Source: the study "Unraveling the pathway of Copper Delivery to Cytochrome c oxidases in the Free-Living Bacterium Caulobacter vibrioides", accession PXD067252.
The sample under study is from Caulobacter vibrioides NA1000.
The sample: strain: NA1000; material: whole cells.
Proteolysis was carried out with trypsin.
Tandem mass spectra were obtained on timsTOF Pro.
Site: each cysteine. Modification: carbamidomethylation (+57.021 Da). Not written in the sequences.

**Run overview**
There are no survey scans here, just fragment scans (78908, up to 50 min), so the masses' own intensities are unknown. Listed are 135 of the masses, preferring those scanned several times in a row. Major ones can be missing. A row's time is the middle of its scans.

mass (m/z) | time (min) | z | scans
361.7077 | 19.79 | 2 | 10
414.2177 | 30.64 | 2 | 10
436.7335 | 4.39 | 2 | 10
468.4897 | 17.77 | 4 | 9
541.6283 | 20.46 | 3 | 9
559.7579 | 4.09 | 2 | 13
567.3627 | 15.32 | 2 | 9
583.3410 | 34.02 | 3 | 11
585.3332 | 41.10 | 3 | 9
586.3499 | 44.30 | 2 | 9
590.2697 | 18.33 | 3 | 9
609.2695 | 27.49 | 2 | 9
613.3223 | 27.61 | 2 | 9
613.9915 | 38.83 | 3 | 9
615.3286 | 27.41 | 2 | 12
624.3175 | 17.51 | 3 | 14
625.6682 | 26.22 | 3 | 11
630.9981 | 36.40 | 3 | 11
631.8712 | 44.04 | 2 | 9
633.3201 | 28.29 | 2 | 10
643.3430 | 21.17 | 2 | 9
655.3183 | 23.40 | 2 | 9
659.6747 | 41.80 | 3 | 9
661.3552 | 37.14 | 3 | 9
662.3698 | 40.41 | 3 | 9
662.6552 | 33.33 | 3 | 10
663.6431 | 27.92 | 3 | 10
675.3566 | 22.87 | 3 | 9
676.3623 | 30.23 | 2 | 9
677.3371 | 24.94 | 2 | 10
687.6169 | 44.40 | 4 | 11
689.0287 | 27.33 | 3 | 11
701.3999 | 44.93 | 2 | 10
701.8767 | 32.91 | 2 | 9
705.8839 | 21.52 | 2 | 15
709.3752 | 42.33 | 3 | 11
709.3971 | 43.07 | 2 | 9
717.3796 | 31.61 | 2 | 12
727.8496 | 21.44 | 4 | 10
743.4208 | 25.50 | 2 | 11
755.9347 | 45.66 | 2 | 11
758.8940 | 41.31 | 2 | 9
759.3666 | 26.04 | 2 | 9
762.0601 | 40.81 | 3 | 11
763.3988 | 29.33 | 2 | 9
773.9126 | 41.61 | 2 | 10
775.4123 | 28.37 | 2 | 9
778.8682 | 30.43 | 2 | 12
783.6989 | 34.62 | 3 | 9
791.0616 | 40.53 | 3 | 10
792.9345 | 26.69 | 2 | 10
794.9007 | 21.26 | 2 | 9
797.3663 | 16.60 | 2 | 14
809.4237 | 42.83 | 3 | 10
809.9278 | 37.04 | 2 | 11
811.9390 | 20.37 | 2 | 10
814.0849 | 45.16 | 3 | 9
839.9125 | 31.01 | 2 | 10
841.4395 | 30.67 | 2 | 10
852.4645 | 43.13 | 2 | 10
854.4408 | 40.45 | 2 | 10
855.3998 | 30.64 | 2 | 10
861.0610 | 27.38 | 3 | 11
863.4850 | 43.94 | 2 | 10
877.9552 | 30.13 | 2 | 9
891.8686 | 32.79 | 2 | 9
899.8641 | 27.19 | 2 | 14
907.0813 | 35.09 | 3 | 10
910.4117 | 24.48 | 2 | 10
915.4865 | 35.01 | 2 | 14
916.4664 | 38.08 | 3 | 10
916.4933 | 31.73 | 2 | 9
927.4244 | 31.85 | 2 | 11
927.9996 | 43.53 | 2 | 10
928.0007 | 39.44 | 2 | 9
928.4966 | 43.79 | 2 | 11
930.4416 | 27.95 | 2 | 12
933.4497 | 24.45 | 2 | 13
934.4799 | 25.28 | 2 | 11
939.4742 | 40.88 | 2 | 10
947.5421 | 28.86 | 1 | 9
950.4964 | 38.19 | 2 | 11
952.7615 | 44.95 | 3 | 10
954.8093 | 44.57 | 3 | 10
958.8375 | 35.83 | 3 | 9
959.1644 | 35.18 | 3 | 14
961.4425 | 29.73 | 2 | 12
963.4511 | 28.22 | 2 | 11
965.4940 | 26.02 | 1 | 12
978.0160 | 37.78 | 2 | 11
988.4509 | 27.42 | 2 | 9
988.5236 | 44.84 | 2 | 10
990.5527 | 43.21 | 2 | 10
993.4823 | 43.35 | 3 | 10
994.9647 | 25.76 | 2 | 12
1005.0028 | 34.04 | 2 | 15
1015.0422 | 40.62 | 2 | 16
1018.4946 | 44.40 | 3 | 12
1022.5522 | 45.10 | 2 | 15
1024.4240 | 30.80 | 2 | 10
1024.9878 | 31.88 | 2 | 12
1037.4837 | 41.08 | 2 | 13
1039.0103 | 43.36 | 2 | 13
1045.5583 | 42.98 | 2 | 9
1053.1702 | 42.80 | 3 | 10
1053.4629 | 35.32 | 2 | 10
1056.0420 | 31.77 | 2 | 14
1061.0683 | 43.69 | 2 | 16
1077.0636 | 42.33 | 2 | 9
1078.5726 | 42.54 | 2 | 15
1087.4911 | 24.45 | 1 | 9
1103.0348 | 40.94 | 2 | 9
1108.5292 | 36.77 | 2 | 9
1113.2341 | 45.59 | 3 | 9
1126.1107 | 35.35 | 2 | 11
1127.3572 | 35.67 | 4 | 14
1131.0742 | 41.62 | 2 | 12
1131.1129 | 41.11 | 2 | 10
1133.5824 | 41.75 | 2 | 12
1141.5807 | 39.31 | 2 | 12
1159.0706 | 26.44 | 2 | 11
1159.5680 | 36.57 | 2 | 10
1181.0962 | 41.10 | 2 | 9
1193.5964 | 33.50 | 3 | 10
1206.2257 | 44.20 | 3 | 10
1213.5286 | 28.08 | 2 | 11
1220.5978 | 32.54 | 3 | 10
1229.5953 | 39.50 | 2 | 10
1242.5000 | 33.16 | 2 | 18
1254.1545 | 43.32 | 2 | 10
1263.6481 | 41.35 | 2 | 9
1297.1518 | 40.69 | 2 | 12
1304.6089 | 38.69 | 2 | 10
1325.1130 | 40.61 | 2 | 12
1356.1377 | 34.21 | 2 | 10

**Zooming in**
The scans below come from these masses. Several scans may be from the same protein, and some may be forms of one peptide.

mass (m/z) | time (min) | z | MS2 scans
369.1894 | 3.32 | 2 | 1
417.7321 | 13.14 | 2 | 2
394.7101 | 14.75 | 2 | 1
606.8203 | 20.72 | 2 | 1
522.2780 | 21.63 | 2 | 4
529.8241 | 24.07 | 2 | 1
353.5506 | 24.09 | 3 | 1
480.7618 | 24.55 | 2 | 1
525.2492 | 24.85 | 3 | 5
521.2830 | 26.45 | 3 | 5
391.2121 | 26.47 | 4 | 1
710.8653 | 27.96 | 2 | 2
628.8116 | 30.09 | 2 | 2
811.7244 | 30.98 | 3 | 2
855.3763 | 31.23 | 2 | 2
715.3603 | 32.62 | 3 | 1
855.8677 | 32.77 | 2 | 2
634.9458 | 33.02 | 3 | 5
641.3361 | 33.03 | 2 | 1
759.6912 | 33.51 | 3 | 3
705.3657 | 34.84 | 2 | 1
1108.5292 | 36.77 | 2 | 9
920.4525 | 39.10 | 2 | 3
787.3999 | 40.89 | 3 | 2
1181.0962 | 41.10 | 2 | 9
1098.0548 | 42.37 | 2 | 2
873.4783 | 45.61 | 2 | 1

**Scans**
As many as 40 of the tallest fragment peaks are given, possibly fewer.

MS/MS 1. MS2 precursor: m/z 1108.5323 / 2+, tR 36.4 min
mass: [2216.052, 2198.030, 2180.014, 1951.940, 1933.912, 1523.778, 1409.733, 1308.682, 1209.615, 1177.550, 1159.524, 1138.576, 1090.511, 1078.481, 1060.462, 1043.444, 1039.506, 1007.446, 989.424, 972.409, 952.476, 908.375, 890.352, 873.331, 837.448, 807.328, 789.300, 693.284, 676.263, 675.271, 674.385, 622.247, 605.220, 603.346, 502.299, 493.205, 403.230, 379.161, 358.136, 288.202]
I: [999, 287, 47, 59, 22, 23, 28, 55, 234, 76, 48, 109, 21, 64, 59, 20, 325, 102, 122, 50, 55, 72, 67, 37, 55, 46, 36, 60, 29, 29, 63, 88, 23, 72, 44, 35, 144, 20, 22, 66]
Ions assigned: 288.202 y2+ +LR, 403.230 y3+ +D, 502.299 y4+ +V, 603.346 y5+ +T, 674.385 y6+ +A, 837.448 y7+ +Y, 952.476 y8+ +D, 1039.506 y9+ +S, 1138.576 y10+ +V, 1209.615 y11+ +A, 1308.682 y12+ +V, 1409.733 y13+ +T, 1523.778 y14+ +N, 1951.940 y18+, 379.161 b3+ +TYN, 493.205 b4+ +N, 622.247 b5+ +E, 693.284 b6+ +A, 807.328 b7+ +N, 908.375 b8+ +T, 1007.446 b9+ +V, 1078.481 b10+ +A, 1177.550 b11+ +V, 1933.912 y18-H2O+, 605.220 b5-NH3+, 675.271 b6-H2O+, 676.263 b6-NH3+, 989.424 b9-H2O+, 1060.462 b10-H2O+, 2216.052 parent+, 358.136 internal-NNE
Assignment: TYNNEANTVAVSDYATVDLR
ID confidence: 0.99
From: Vitamin B12 receptor (CCNA_01826, A0A0H3C7I0)

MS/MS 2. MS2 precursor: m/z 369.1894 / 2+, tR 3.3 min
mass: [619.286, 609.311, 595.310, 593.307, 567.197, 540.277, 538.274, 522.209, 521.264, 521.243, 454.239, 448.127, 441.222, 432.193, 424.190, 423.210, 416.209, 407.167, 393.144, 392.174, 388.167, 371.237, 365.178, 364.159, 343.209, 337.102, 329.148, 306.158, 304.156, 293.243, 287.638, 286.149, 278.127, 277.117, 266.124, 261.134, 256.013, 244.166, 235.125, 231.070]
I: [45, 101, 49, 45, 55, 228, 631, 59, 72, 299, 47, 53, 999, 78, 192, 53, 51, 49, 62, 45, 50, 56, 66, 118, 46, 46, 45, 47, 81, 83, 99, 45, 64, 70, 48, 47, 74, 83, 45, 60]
Ions assigned: 304.156 y2+ +ER, 441.222 y3+ +H, 538.274 y4+ +P, 609.311 y5+ +A, 286.149 y2-H2O+, 423.210 y3-H2O+, 424.190 y3-NH3+, 521.243 y4-NH3+, 416.209 b5-H2O+, 306.158 internal-APH, 364.159 internal-PHE
Assignment: GAAPHER
ID confidence: 0.99
From: Alkaline phosphatase (CCNA_02545, A0A0H3CCE1)

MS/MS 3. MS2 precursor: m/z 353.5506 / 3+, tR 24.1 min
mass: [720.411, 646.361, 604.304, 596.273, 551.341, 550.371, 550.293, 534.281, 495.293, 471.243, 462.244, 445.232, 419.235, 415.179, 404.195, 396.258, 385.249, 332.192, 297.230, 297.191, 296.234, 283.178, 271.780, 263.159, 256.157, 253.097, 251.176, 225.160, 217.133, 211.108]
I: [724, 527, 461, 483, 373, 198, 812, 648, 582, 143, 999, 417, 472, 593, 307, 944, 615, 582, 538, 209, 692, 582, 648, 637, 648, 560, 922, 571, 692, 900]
Ions assigned: 332.192 y3+ +NAK, 550.293 y5+ +AF, 720.411 y7+ +VA, 604.304 y6-NH3+, 225.160 b2-NH3+
Assignment: LKPVAAFNAK
ID confidence: 0.90
From: Alkaline phosphatase (CCNA_02545, A0A0H3CCE1)

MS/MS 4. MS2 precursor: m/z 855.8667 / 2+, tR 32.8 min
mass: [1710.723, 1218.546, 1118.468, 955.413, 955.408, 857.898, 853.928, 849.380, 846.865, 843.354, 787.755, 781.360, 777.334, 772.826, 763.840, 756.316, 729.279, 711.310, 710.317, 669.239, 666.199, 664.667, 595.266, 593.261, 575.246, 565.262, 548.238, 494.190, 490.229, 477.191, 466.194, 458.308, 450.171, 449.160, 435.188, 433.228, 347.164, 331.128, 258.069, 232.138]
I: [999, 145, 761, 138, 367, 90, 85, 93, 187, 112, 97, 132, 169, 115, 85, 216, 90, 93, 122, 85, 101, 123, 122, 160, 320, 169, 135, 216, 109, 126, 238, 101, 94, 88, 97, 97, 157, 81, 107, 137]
Ions assigned: 232.138 y2+ +GR, 347.164 y3+ +D, 710.317 y6+ +FTD, 781.360 y7+ +A, 955.413 y9+ +SS, 1118.468 y10+ +Y, 331.128 b4+, 494.190 b5+ +Y, 593.261 b6+ +V, 756.316 b7+ +Y, 843.354 b8+ +S, 575.246 b6-H2O+, 466.194 a5+, 565.262 a6+, 846.865 parent-H2O++, 1710.723 parent+, 435.188 internal-N(+0.98)GYV
Assignment: TGN(+0.98)GYVYSSAFTDDGR
ID confidence: 0.95
From: Pyridine nucleotide-disulfide oxidoreductase (CCNA_01598, A0A0H3C8H6)

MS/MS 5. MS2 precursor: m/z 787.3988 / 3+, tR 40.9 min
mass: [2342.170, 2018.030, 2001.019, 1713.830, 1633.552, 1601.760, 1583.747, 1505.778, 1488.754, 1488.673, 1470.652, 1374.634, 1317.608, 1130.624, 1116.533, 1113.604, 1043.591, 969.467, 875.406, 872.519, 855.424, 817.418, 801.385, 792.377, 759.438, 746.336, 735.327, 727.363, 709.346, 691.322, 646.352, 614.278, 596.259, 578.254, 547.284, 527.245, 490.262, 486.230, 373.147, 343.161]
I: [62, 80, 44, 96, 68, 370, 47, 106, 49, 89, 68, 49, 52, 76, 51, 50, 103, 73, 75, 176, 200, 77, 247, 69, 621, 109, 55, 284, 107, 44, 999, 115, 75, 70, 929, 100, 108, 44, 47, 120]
Ions assigned: 490.262 y4+, 547.284 y5+ +G, 646.352 y6+ +V, 759.438 y7+ +L, 872.519 y8+ +L, 1043.591 y10+ +GN, 1130.624 y11+ +S, 1505.778 y15+, 817.418 y16++ +Q, 2018.030 y20+, 343.161 b3+ +LND, 527.245 b5+ +PS, 614.278 b6+ +S, 727.363 b7+ +I, 855.424 b8+ +Q, 969.467 b10+ +GG, 1116.533 b11+ +F, 1317.608 b13+ +NS, 1374.634 b14+ +G, 1488.673 b15+ +N, 1601.760 b16+ +L, 1488.754 y15-NH3+, 2001.019 y20-NH3+, 709.346 b7-H2O+, 1470.652 b15-H2O+, 1583.747 b16-H2O+, 373.147 internal-NSGN
Assignment: LNDPSSIQGGFNSGNLLVGDISR
ID confidence: 0.99
From: Vitamin B12 receptor (CCNA_01826, A0A0H3C7I0)

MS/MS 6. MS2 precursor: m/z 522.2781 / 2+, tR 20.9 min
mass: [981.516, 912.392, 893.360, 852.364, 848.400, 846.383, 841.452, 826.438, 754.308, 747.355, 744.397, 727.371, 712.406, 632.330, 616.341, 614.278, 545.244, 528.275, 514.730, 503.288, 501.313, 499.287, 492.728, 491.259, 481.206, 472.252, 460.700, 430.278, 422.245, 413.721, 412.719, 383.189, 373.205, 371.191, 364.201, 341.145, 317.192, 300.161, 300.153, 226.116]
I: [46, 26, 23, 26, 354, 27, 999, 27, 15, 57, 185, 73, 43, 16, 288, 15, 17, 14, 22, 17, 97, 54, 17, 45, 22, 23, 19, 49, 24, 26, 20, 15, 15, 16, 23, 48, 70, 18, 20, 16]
Ions assigned: 317.192 y3+ +AAR, 430.278 y4+ +I, 501.313 y5+ +A, 616.341 y6+ +D, 744.397 y7+ +Q, 841.452 y8+ +P, 300.153 b3+ +TTP, 614.278 b6+ +QDA, 727.371 b7+ +I, 412.719 y8-NH3++, 341.145 internal-PQD, 371.191 internal-DAIA
Assignment: TTPQDAIAAR
ID confidence: 0.99
From: DUF4440 domain-containing protein (CCNA_01138, A0A0H3C5P9)

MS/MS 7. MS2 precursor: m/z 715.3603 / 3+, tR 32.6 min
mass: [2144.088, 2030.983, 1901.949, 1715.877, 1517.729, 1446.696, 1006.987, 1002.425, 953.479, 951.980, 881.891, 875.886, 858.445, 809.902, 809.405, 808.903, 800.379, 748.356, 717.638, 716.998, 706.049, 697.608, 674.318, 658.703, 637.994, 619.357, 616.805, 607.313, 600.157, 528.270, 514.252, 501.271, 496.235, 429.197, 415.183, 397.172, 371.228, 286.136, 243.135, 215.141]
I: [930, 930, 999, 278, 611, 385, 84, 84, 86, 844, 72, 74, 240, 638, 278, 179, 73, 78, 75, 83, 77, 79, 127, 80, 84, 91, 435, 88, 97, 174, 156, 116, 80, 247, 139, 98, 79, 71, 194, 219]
Ions assigned: 607.313 y5+, 616.805 y10++, 674.318 y11++ +D, 1446.696 y12+ +V, 1517.729 y13+ +A, 808.903 y14++ +V, 1715.877 y15+ +V, 858.445 y15++, 1901.949 y17+ +GE, 2030.983 y18+ +E, 243.135 b2+ +IE, 429.197 b4+ +GE, 528.270 b5+ +V, 800.379 y14-NH3++, 1006.987 y18-H2O++, 215.141 a2+, 415.183 internal-EGEV, 809.405 y14++ 13C
Assignment: IEGEVVAVDQRPEDGFVER
ID confidence: 0.99
From: Pyridine nucleotide-disulfide oxidoreductase (CCNA_01598, A0A0H3C8H6)

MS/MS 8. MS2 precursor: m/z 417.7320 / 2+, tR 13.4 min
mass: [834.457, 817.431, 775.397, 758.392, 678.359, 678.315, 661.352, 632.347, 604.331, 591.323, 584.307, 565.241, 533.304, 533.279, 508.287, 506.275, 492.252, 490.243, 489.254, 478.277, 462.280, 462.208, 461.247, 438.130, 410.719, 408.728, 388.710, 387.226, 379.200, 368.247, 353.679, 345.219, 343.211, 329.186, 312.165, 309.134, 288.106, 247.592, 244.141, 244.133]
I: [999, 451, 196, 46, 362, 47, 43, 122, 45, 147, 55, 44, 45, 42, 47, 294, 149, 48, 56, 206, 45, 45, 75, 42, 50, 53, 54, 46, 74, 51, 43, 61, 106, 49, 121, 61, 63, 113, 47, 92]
Ions assigned: 492.252 y4+, 591.323 y5+ +V, 678.359 y6+ +S, 244.141 b2+ +RS, 343.211 b3+ +V, 506.275 b4+ +Y, 312.165 y3-NH3+, 489.254 b4-NH3+, 478.277 a4+, 408.728 parent-H2O++, 834.457 parent+
Assignment: RSVYPGR
ID confidence: 0.95
From: Alkaline phosphatase (CCNA_02545, A0A0H3CCE1)

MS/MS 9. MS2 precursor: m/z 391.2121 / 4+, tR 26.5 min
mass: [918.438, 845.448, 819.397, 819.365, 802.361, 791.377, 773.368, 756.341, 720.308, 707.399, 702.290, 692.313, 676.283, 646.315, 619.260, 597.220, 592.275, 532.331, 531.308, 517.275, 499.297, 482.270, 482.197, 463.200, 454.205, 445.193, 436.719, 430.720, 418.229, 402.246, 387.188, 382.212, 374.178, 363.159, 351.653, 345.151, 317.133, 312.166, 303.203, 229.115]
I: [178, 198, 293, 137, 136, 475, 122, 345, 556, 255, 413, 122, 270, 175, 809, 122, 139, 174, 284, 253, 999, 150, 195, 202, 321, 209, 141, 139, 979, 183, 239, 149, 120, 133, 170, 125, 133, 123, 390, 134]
Ions assigned: 303.203 y3+ +GVK, 418.229 y4+ +D, 531.308 y5+ +I, 482.197 b5+, 619.260 b6+ +H, 720.308 b7+ +T, 819.365 b8+ +V, 918.438 b9+ +V, 382.212 b11+++ +LI, 702.290 b7-H2O+, 351.653 b7-H2O++, 454.205 a5+, 692.313 a7+, 791.377 a8+
Assignment: GAESHHTVVLIDGVK
ID confidence: 0.99
From: Vitamin B12 receptor (CCNA_01826, A0A0H3C7I0)

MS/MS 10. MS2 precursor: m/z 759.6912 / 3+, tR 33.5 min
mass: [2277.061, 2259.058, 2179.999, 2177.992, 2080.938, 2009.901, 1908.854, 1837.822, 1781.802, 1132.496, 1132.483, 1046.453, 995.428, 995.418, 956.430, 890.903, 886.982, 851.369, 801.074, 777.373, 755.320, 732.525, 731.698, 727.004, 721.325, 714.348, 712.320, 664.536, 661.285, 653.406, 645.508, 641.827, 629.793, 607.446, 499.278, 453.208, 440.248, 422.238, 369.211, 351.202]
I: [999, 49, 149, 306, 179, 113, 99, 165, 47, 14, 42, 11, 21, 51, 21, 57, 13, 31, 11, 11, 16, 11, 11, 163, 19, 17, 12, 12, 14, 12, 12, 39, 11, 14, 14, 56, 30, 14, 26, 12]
Ions assigned: 453.208 y3+ +YDR, 851.369 y6+ +PWD, 995.418 y8+ +GS, 1132.483 y9+ +H, 890.903 y15++, 1837.822 y16+ +G, 1908.854 y17+ +A, 2009.901 y18+ +T, 2080.938 y19+ +A, 2177.992 y20+ +P, 369.211 b4+, 440.248 b5+ +A, 641.827 b13++, 351.202 b4-H2O+, 422.238 b5-H2O+, 2277.061 parent+
Assignment: VPATAGPTYVSTHGSPWDYDR
ID confidence: 0.99
From: Alkaline phosphatase (CCNA_02545, A0A0H3CCE1)

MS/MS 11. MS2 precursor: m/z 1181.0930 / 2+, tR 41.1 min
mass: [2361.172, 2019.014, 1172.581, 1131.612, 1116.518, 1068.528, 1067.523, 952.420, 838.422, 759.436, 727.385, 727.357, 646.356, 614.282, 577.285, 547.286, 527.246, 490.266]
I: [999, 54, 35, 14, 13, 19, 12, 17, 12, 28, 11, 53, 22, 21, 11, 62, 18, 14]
Relative to scan 5, the neutral mass is about 1.00 Da heavier. Shared peaks include scan 5's b5+, b6+, b7+, b11+, y4+, y5+, y6+ and y7+. Moved by the same mass: that scan's y11+ to 1131.612, y20+ to 2019.014.
Ions assigned: 490.266 y4+, 547.286 y5+ +G, 646.356 y6+ +V, 759.436 y7+ +L, 1131.612 y11+, 2019.014 y20+, 1067.523 y21++ +D, 527.246 b5+, 614.282 b6+ +S, 727.357 b7+ +I, 1116.518 b11+, 952.420 b10-NH3+, 1172.581 parent-NH3++, 2361.172 parent+
Assignment: LNDPSSIQGGFNSGN(+0.98)LLVGDISR
ID confidence: 0.80
Runners-up: LNDPSSIQGGFN(+0.98)SGNLLVGDISR (prob. 0.05)
From: Vitamin B12 receptor (CCNA_01826, A0A0H3C7I0)

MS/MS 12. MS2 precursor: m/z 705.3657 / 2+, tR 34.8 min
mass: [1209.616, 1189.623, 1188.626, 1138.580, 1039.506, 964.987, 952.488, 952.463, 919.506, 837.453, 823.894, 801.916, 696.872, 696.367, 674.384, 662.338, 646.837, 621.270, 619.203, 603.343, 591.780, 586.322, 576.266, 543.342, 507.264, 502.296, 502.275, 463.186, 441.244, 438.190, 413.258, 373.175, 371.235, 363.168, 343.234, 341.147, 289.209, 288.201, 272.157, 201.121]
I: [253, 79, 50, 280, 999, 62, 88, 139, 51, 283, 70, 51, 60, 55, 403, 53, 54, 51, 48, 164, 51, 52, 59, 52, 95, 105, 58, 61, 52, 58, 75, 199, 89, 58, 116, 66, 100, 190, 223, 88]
Relative to scan 1, this peptide measures about 806.33 Da lighter. Recurring here: that scan's y4+, y5+, y6+, y7+, y8+, y9+, y10+ and y11+.
Ions assigned: 288.201 y2+ +LR, 502.296 y4+ +VD, 603.343 y5+ +T, 674.384 y6+ +A, 837.453 y7+ +Y, 952.463 y8+ +D, 1039.506 y9+ +S, 1138.580 y10+ +V, 1209.616 y11+ +A, 201.121 b2+ +TV, 272.157 b3+ +A, 371.235 b4+ +V, 586.322 y5-NH3+, 343.234 a4+, 696.367 parent-H2O++, 696.872 parent-H2O++ 13C
Assignment: TVAVSDYATVDLR
ID confidence: 0.99
From: Vitamin B12 receptor (CCNA_01826, A0A0H3C7I0)

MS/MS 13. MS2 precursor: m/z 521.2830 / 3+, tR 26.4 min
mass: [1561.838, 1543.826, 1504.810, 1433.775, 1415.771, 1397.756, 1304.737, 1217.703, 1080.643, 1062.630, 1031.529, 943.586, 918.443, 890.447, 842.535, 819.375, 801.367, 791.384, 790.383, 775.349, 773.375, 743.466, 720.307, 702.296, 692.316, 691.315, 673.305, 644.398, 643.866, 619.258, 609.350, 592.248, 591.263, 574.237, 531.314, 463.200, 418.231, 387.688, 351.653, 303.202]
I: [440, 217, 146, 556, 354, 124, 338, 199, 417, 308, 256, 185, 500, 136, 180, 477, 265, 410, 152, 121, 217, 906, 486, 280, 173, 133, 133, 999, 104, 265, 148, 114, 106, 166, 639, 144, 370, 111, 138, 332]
Same neutral mass as scan 9, at another charge and at about the same time. The peaks in common include scan 9's b6+, b7+, b8+, b9+, y3+, y4+ and y5+.
Ions assigned: 303.202 y3+ +GVK, 418.231 y4+ +D, 531.314 y5+ +I, 644.398 y6+ +L, 743.466 y7+ +V, 842.535 y8+ +V, 943.586 y9+ +T, 1080.643 y10+ +H, 1217.703 y11+ +H, 609.350 y11++, 1304.737 y12+ +S, 1433.775 y13+ +E, 1504.810 y14+ +A, 619.258 b6+, 720.307 b7+ +T, 819.375 b8+ +V, 918.443 b9+ +V, 1031.529 b10+ +L, 1062.630 y10-H2O+, 643.866 y12-H2O++, 1415.771 y13-H2O+, 702.296 b7-H2O+, 351.653 b7-H2O++, 801.367 b8-H2O+, 591.263 a6+, 692.316 a7+, 791.384 a8+, 890.447 a9+, 1561.838 parent+
Assignment: GAESHHTVVLIDGVK
ID confidence: 0.99
From: Vitamin B12 receptor (CCNA_01826, A0A0H3C7I0)

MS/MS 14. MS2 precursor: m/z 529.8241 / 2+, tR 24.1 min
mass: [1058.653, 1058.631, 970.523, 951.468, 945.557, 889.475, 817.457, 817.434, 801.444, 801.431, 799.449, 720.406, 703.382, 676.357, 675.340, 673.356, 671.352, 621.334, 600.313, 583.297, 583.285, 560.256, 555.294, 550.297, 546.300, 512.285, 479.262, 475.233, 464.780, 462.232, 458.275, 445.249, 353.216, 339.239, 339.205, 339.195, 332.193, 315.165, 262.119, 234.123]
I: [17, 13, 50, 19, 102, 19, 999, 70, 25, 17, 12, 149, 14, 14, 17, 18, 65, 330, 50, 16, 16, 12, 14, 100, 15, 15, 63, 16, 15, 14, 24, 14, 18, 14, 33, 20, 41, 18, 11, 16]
Same neutral mass as scan 3, at another charge and at about the same time. Shared peaks include that scan's y3+, y5+ and y7+.
Ions assigned: 332.193 y3+ +NAK, 479.262 y4+ +F, 550.297 y5+ +A, 621.334 y6+ +A, 720.406 y7+ +V, 817.457 y8+ +P, 945.557 y9+ +K, 339.239 b3+ +LKP, 315.165 y3-NH3+, 462.232 y4-NH3+, 703.382 y7-NH3+, 1058.631 parent+, 234.123 internal-FN-CO, 262.119 internal-FN, 339.205 internal-PVAA, 600.313 internal-PVAAFN
Assignment: LKPVAAFNAK
ID confidence: 0.99
From: Alkaline phosphatase (CCNA_02545, A0A0H3CCE1)
Probably mixed in: AVTLETGVNR (2+, m/z 530.29): 445.249 y4+, 546.300 y5+, 675.340 y6+, 889.475 y8+

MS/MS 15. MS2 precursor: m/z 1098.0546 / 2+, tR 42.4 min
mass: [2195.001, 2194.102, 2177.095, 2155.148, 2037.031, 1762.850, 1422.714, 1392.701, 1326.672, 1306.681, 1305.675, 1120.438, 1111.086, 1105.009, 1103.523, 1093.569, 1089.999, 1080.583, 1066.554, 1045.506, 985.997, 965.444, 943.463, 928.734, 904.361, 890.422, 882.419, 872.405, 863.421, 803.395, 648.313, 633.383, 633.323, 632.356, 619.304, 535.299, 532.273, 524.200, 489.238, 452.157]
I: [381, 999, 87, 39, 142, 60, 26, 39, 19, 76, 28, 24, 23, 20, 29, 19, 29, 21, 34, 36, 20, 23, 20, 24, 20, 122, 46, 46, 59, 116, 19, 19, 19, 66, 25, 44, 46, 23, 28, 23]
Ions assigned: 882.419 y8+, 1066.554 y10+ +LA, 1305.675 y13+ +PAA, 1392.701 y14+ +S, 2037.031 y20+, 532.273 b5+, 803.395 b8+ +DGV, 890.422 b9+ +S, 872.405 b9-H2O+
Assignment: ASPLYDGVSPAALATEYAATAR
ID confidence: 0.90
From: Pyridine nucleotide-disulfide oxidoreductase (CCNA_01598, A0A0H3C8H6)
Probably mixed in: FFSCSFGATDTICAPGGVFR (2+, m/z 1099.00): 535.299 y5+, 863.421 y8+, 904.361 b8+, 1120.438 b10+

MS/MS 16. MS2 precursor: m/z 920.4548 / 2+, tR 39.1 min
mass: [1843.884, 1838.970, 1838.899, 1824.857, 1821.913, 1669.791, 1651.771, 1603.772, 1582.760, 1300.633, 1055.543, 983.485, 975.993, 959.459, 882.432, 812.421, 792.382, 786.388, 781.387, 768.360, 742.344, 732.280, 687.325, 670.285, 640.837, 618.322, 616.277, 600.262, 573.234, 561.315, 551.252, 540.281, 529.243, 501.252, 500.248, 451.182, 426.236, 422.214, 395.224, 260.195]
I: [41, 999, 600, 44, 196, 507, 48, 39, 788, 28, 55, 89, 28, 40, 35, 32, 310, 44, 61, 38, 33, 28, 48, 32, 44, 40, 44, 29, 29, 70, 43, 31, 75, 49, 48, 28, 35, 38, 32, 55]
Ions assigned: 260.195 y2+ +LK, 618.322 y5+ +GDW, 781.387 y6+ +Y, 882.432 y7+ +T, 983.485 y8+ +T, 1300.633 y11+ +M(+15.99)VA, 1582.760 y14+ +PAN, 1669.791 y15+ +S, 426.236 b5+, 540.281 b6+ +N, 687.325 b7+ +M(+15.99), 786.388 b8+ +V, 1651.771 y15-H2O+, 670.285 b7-NH3+, 768.360 b8-H2O+, 529.243 internal-PANM(+15.99)V
Assignment: AVSPANM(+15.99)VATTYGDWLK
ID confidence: 0.99
From: Alkaline phosphatase (CCNA_02545, A0A0H3CCE1)

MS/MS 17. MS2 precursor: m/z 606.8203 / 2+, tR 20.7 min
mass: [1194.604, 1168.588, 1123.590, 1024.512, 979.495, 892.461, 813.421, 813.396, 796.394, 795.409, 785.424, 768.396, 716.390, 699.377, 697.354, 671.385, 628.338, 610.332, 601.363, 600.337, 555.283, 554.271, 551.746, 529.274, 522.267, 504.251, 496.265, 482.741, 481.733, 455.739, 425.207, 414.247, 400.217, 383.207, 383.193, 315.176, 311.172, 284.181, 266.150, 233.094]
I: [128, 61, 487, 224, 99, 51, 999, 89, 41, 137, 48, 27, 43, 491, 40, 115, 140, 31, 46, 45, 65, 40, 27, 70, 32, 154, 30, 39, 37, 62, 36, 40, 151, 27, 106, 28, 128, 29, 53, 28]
Ions assigned: 400.217 y4+, 529.274 b5+, 628.338 b6+ +V, 699.377 b7+ +A, 813.421 b8+ +N, 455.739 b9++ +P, 1024.512 b10+ +N, 1123.590 b11+ +V, 383.193 y4-NH3+, 425.207 b4-NH3+, 610.332 b6-H2O+, 795.409 b8-H2O+, 796.394 b8-NH3+, 892.461 b9-H2O+, 504.251 b10-NH3++, 671.385 a7+, 785.424 a8+, 311.172 internal-PNV
Assignment: TRSPSVANPNVA
ID confidence: 0.99
From: Vitamin B12 receptor (CCNA_01826, A0A0H3C7I0)

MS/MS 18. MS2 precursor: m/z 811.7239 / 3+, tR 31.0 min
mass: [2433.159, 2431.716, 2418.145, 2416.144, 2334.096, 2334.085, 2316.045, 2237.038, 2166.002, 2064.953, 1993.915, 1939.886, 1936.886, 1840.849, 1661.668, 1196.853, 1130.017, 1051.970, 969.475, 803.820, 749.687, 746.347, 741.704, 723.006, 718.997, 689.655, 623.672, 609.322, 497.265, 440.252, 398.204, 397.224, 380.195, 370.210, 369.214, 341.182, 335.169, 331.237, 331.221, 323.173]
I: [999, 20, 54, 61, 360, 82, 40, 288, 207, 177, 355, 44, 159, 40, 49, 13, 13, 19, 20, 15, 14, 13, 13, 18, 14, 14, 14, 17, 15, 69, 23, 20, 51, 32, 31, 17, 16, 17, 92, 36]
Against scan 10, the neutral mass is about 156.10 Da heavier. Shared peaks include that scan's b4+ and b5+. Shifted by that mass: that scan's y16+ to 1993.915 (y17+ here), y17+ to 2064.953 (y18+ here), y18+ to 2166.002 (y19+ here), y19+ to 2237.038 (y20+ here), y20+ to 2334.085 (y21+ here).
Ions assigned: 331.221 y2+ +RR, 1936.886 y16+, 1993.915 y17+ +G, 2064.953 y18+ +A, 2166.002 y19+ +T, 2237.038 y20+ +A, 746.347 y20+++, 2334.085 y21+ +P, 369.214 b4+, 440.252 b5+ +A, 497.265 b6+ +G, 1051.970 b20++, 1130.017 b21++ +R, 2316.045 y21-H2O+, 2433.159 parent+, 341.182 internal-PATA, 398.204 internal-PATAG
Assignment: VPATAGPTYVSTHGSPWDYDRR
ID confidence: 0.90
From: Alkaline phosphatase (CCNA_02545, A0A0H3CCE1)

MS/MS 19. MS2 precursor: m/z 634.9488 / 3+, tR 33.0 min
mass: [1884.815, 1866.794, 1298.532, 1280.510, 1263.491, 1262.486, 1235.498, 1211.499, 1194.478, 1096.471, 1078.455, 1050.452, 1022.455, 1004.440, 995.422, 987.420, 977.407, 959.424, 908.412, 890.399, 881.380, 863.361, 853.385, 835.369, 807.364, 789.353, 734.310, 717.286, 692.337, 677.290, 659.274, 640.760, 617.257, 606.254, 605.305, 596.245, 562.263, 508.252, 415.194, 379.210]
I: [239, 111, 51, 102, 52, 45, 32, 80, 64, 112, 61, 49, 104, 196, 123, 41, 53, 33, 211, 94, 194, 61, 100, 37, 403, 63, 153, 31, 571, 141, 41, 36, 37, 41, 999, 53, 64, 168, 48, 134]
Ions assigned: 379.210 y3+ +FGR, 508.252 y4+ +E, 605.305 y5+ +P, 692.337 y6+ +S, 807.364 y7+ +D, 908.412 y8+ +T, 1022.455 y9+ +N, 415.194 b4+, 562.263 b5+ +F, 677.290 b6+ +D, 734.310 b7+ +G, 881.380 b8+ +F, 995.422 b9+ +N, 1096.471 b10+ +T, 1211.499 b11+ +D, 606.254 b11++, 1298.532 b12+ +S, 789.353 y7-H2O+, 890.399 y8-H2O+, 1004.440 y9-H2O+, 659.274 b6-H2O+, 717.286 b7-NH3+, 977.407 b9-H2O+, 1078.455 b10-H2O+, 1194.478 b11-NH3+, 1280.510 b12-H2O+, 640.760 b12-H2O++, 853.385 a8+
Assignment: GKNDFDGFNTDSPEFGR
ID confidence: 0.99
From: Vitamin B12 receptor (CCNA_01826, A0A0H3C7I0)

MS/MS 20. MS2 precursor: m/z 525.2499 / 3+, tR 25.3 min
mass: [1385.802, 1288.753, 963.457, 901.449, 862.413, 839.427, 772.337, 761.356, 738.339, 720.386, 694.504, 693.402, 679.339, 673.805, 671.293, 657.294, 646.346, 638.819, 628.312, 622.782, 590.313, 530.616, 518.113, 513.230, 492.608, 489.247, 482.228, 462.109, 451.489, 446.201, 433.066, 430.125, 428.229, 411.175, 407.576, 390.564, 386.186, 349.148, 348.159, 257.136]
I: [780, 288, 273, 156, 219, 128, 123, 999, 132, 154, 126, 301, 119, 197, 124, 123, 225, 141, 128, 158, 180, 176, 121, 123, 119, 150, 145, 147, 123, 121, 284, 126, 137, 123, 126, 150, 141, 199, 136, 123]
Ions assigned: 761.356 y7+, 862.413 y8+ +T, 963.457 y9+ +T, 482.228 y9++, 673.805 y12++ +GYY, 628.312 y6-H2O+
Assignment: VAGGYYTTDGFSAHK
ID confidence: 0.90
From: Vitamin B12 receptor (CCNA_01826, A0A0H3C7I0)

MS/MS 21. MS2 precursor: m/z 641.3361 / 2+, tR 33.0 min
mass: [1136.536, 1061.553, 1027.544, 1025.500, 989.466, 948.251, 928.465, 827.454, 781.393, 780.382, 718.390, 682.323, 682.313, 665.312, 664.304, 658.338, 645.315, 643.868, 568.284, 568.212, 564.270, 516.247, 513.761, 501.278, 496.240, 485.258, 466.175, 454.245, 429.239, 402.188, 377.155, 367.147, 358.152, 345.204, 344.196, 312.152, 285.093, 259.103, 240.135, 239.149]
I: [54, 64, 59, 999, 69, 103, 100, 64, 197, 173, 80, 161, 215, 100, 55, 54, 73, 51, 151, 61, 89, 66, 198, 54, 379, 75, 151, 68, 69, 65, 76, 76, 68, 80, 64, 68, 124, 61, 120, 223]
Ions assigned: 496.240 y4+, 682.323 y5+ +W, 781.393 y6+ +V, 928.465 y7+ +F, 1025.500 y8+ +P, 501.278 b4+, 568.284 b9++, 664.304 y5-H2O+, 1136.536 y9-NH3+, 239.149 b2-H2O+, 240.135 b2-NH3+, 344.196 internal-PFV
Assignment: KQPFVWDYAK
ID confidence: 0.99
From: Alkaline phosphatase (CCNA_02545, A0A0H3CCE1)

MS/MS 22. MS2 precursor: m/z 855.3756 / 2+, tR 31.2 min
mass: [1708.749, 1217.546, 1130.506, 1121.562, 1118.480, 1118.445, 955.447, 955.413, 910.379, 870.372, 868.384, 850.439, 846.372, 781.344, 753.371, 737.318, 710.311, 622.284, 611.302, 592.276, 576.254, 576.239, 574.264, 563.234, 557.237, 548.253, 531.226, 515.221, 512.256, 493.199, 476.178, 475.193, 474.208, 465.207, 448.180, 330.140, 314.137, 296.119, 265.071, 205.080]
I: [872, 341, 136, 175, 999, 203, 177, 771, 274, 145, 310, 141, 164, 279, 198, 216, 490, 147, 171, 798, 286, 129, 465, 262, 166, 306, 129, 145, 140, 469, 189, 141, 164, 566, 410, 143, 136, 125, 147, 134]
Relative to scan 4, the neutral mass is about 0.98 Da lighter. The peaks in common include scan 4's y6+, y7+, y9+ and y10+. Shifted by that mass: scan 4's b4+ to 330.140, b5+ to 493.199, b6+ to 592.276.
Ions assigned: 563.234 y5+, 710.311 y6+ +F, 781.344 y7+ +A, 868.384 y8+ +S, 955.413 y9+ +S, 1118.480 y10+ +Y, 1217.546 y11+ +V, 330.140 b4+, 493.199 b5+ +Y, 592.276 b6+ +V, 475.193 b5-H2O+, 476.178 b5-NH3+, 574.264 b6-H2O+, 737.318 b7-H2O+, 465.207 a5+, 846.372 parent-H2O++
Assignment: TGNGYVYSSAFTDDGR
ID confidence: 0.99
From: Pyridine nucleotide-disulfide oxidoreductase (CCNA_01598, A0A0H3C8H6)

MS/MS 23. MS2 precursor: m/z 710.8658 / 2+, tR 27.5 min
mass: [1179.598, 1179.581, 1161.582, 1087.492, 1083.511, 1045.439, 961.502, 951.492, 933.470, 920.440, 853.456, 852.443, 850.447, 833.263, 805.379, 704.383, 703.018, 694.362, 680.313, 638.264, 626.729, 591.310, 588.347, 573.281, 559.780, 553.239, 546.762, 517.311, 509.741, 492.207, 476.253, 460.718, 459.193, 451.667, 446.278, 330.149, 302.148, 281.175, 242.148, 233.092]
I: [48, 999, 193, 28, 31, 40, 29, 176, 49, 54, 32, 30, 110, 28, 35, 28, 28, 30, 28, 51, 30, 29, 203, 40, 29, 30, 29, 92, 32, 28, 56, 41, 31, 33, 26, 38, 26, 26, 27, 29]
Ions assigned: 446.278 y4+, 517.311 y5+ +A, 588.347 y6+ +A, 850.447 y8+ +FD, 951.492 y9+ +T, 476.253 y9++, 1179.581 y11+ +PM, 242.148 b3+ +AAV, 933.470 y9-H2O+, 1161.582 y11-H2O+, 330.149 internal-PMT
Assignment: AAVPMTFDAAGKNK
ID confidence: 0.90
From: Vitamin B12 receptor (CCNA_01826, A0A0H3C7I0)

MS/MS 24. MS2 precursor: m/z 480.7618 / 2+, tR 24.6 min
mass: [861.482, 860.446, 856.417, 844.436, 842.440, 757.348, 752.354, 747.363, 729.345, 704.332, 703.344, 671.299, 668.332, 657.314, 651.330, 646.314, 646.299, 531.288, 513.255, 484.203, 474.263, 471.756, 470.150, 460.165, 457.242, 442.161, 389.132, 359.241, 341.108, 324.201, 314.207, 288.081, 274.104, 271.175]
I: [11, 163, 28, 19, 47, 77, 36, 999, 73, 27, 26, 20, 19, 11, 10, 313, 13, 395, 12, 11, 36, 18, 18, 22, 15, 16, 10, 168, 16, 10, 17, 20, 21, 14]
Ions assigned: -
Assignment: no peptide assigned
Part of the spectrum fits: VLTDGDALR (2+, m/z 480.26): 314.207 b3+, 359.241 y3+, 531.288 y5+, 646.314 y6+, 747.363 y7+, 860.446 y8+

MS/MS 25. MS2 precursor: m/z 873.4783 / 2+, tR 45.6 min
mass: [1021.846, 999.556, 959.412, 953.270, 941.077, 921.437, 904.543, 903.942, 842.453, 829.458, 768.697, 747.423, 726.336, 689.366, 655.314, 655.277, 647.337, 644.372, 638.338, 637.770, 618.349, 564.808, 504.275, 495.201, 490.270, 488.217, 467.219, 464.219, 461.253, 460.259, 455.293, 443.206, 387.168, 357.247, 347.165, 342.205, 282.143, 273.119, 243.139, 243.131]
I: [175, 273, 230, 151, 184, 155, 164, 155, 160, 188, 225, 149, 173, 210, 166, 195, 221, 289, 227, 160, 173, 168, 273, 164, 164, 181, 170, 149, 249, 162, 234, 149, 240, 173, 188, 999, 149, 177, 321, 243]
Ions assigned: 347.165 y3+ +DGR, 460.259 y4+ +L, 644.372 y6+ +AL, 829.458 y8+ +NA, 999.556 y10+ +GL, 564.808 y11++ +Q(+0.98), 243.131 b2+ +EL, 342.205 b3+ +V, 455.293 b4+ +I, 618.349 b5+ +Y
Assignment: ELVIYQ(+0.98)GLNAALLDGR
ID confidence: 0.65
Runners-up: ELVIYQGLNAALLDGR via the M+1 peak (prob. 0.30)
From: Vitamin B12 receptor (CCNA_01826, A0A0H3C7I0)

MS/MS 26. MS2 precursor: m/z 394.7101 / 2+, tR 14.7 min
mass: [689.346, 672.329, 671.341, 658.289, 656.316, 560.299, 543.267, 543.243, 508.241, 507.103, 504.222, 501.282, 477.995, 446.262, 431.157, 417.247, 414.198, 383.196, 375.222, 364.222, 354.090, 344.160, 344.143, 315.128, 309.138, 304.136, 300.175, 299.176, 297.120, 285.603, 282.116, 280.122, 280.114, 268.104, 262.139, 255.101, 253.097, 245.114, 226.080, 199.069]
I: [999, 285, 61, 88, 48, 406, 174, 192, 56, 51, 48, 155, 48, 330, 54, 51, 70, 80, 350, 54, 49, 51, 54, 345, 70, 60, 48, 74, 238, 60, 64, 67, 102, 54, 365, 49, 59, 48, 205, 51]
Ions assigned: 262.139 y2+ +DK, 375.222 y3+ +L, 446.262 y4+ +A, 560.299 y5+ +N, 689.346 y6+ +E, 414.198 b4+, 245.114 y2-NH3+, 671.341 y6-H2O+, 672.329 y6-NH3+, 297.120 internal-ENA-H2O, 315.128 internal-ENA
Assignment: VENALDK
ID confidence: 0.99
From: Vitamin B12 receptor (CCNA_01826, A0A0H3C7I0)

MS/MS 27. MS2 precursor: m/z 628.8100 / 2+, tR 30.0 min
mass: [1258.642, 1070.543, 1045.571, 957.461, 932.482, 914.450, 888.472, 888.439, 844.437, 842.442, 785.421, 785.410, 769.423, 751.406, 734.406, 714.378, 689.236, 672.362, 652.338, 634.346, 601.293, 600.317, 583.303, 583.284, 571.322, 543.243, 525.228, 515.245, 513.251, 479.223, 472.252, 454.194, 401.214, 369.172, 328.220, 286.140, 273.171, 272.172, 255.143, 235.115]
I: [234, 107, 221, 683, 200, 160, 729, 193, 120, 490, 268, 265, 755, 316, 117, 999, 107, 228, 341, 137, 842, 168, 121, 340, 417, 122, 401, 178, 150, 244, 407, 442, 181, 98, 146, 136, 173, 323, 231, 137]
Ions assigned: 272.172 y2+ +PR, 401.214 y3+ +E, 472.252 y4+ +A, 601.293 y5+ +E, 714.378 y6+ +L, 785.410 y7+ +A, 842.442 y8+ +G, 957.461 y9+ +D, 1070.543 y10+ +L, 543.243 b6+, 255.143 y2-NH3+, 583.284 y5-H2O+, 454.194 b5-H2O+, 525.228 b6-H2O+, 515.245 a6+, 286.140 internal-GLD
Assignment: EGLDGALEAEPR
ID confidence: 0.99
From: Pyridine nucleotide-disulfide oxidoreductase (CCNA_01598, A0A0H3C8H6)

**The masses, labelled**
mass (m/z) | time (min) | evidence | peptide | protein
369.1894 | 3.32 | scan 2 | GAAPHER | Alkaline phosphatase (A0A0H3CCE1)
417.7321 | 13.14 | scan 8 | RSVYPGR | Alkaline phosphatase (A0A0H3CCE1)
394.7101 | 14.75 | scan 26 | VENALDK | Vitamin B12 receptor (A0A0H3C7I0)
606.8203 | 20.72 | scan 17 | TRSPSVANPNVA | Vitamin B12 receptor (A0A0H3C7I0)
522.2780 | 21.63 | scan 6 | TTPQDAIAAR | DUF4440 domain-containing protein (A0A0H3C5P9)
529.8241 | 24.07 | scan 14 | LKPVAAFNAK | Alkaline phosphatase (A0A0H3CCE1)
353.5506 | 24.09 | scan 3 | LKPVAAFNAK | Alkaline phosphatase (A0A0H3CCE1)
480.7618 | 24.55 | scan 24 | unassigned | -
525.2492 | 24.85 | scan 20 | VAGGYYTTDGFSAHK | Vitamin B12 receptor (A0A0H3C7I0)
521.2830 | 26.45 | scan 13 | GAESHHTVVLIDGVK | Vitamin B12 receptor (A0A0H3C7I0)
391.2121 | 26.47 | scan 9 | GAESHHTVVLIDGVK | Vitamin B12 receptor (A0A0H3C7I0)
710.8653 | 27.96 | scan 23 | AAVPMTFDAAGKNK | Vitamin B12 receptor (A0A0H3C7I0)
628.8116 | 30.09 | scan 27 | EGLDGALEAEPR | Pyridine nucleotide-disulfide oxidoreductase (A0A0H3C8H6)
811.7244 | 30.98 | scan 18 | VPATAGPTYVSTHGSPWDYDRR | Alkaline phosphatase (A0A0H3CCE1)
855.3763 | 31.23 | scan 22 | TGNGYVYSSAFTDDGR | Pyridine nucleotide-disulfide oxidoreductase (A0A0H3C8H6)
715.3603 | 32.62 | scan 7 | IEGEVVAVDQRPEDGFVER | Pyridine nucleotide-disulfide oxidoreductase (A0A0H3C8H6)
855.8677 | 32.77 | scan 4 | TGN(+0.98)GYVYSSAFTDDGR | Pyridine nucleotide-disulfide oxidoreductase (A0A0H3C8H6)
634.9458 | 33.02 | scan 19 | GKNDFDGFNTDSPEFGR | Vitamin B12 receptor (A0A0H3C7I0)
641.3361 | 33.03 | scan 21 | KQPFVWDYAK | Alkaline phosphatase (A0A0H3CCE1)
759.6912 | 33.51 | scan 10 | VPATAGPTYVSTHGSPWDYDR | Alkaline phosphatase (A0A0H3CCE1)
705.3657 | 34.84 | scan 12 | TVAVSDYATVDLR | Vitamin B12 receptor (A0A0H3C7I0)
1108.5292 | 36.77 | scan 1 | TYNNEANTVAVSDYATVDLR | Vitamin B12 receptor (A0A0H3C7I0)
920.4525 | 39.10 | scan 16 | AVSPANM(+15.99)VATTYGDWLK | Alkaline phosphatase (A0A0H3CCE1)
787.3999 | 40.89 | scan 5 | LNDPSSIQGGFNSGNLLVGDISR | Vitamin B12 receptor (A0A0H3C7I0)
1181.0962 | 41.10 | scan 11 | LNDPSSIQGGFNSGN(+0.98)LLVGDISR (site uncertain) | Vitamin B12 receptor (A0A0H3C7I0)
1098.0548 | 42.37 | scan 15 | ASPLYDGVSPAALATEYAATAR | Pyridine nucleotide-disulfide oxidoreductase (A0A0H3C8H6)
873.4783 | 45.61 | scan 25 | ELVIYQ(+0.98)GLNAALLDGR (uncertain) | Vitamin B12 receptor (A0A0H3C7I0)

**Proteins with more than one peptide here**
- Scans 1, 5, 9, 11, 12, 13, 17, 19, 20, 23, 25 and 26: 10 peptides of Vitamin B12 receptor (CCNA_01826, A0A0H3C7I0). These scans cover residues 106-143, 206-220, 256-272, 275-290, 312-325, 354-365, 587-606 and 621-627 of its 650 residues.
- Scans 2, 3, 8, 10, 14, 16, 18 and 21: 7 peptides of Alkaline phosphatase (CCNA_02545, A0A0H3CCE1). These scans cover residues 121-137, 189-198, 205-214, 464-470, 483-504 and 513-519 of its 557 residues.
- Scans 4, 7, 15, 22 and 27: 4 peptides of Pyridine nucleotide-disulfide oxidoreductase (CCNA_01598, A0A0H3C8H6). These scans cover residues 181-199, 278-293, 300-311 and 455-476 of its 503 residues.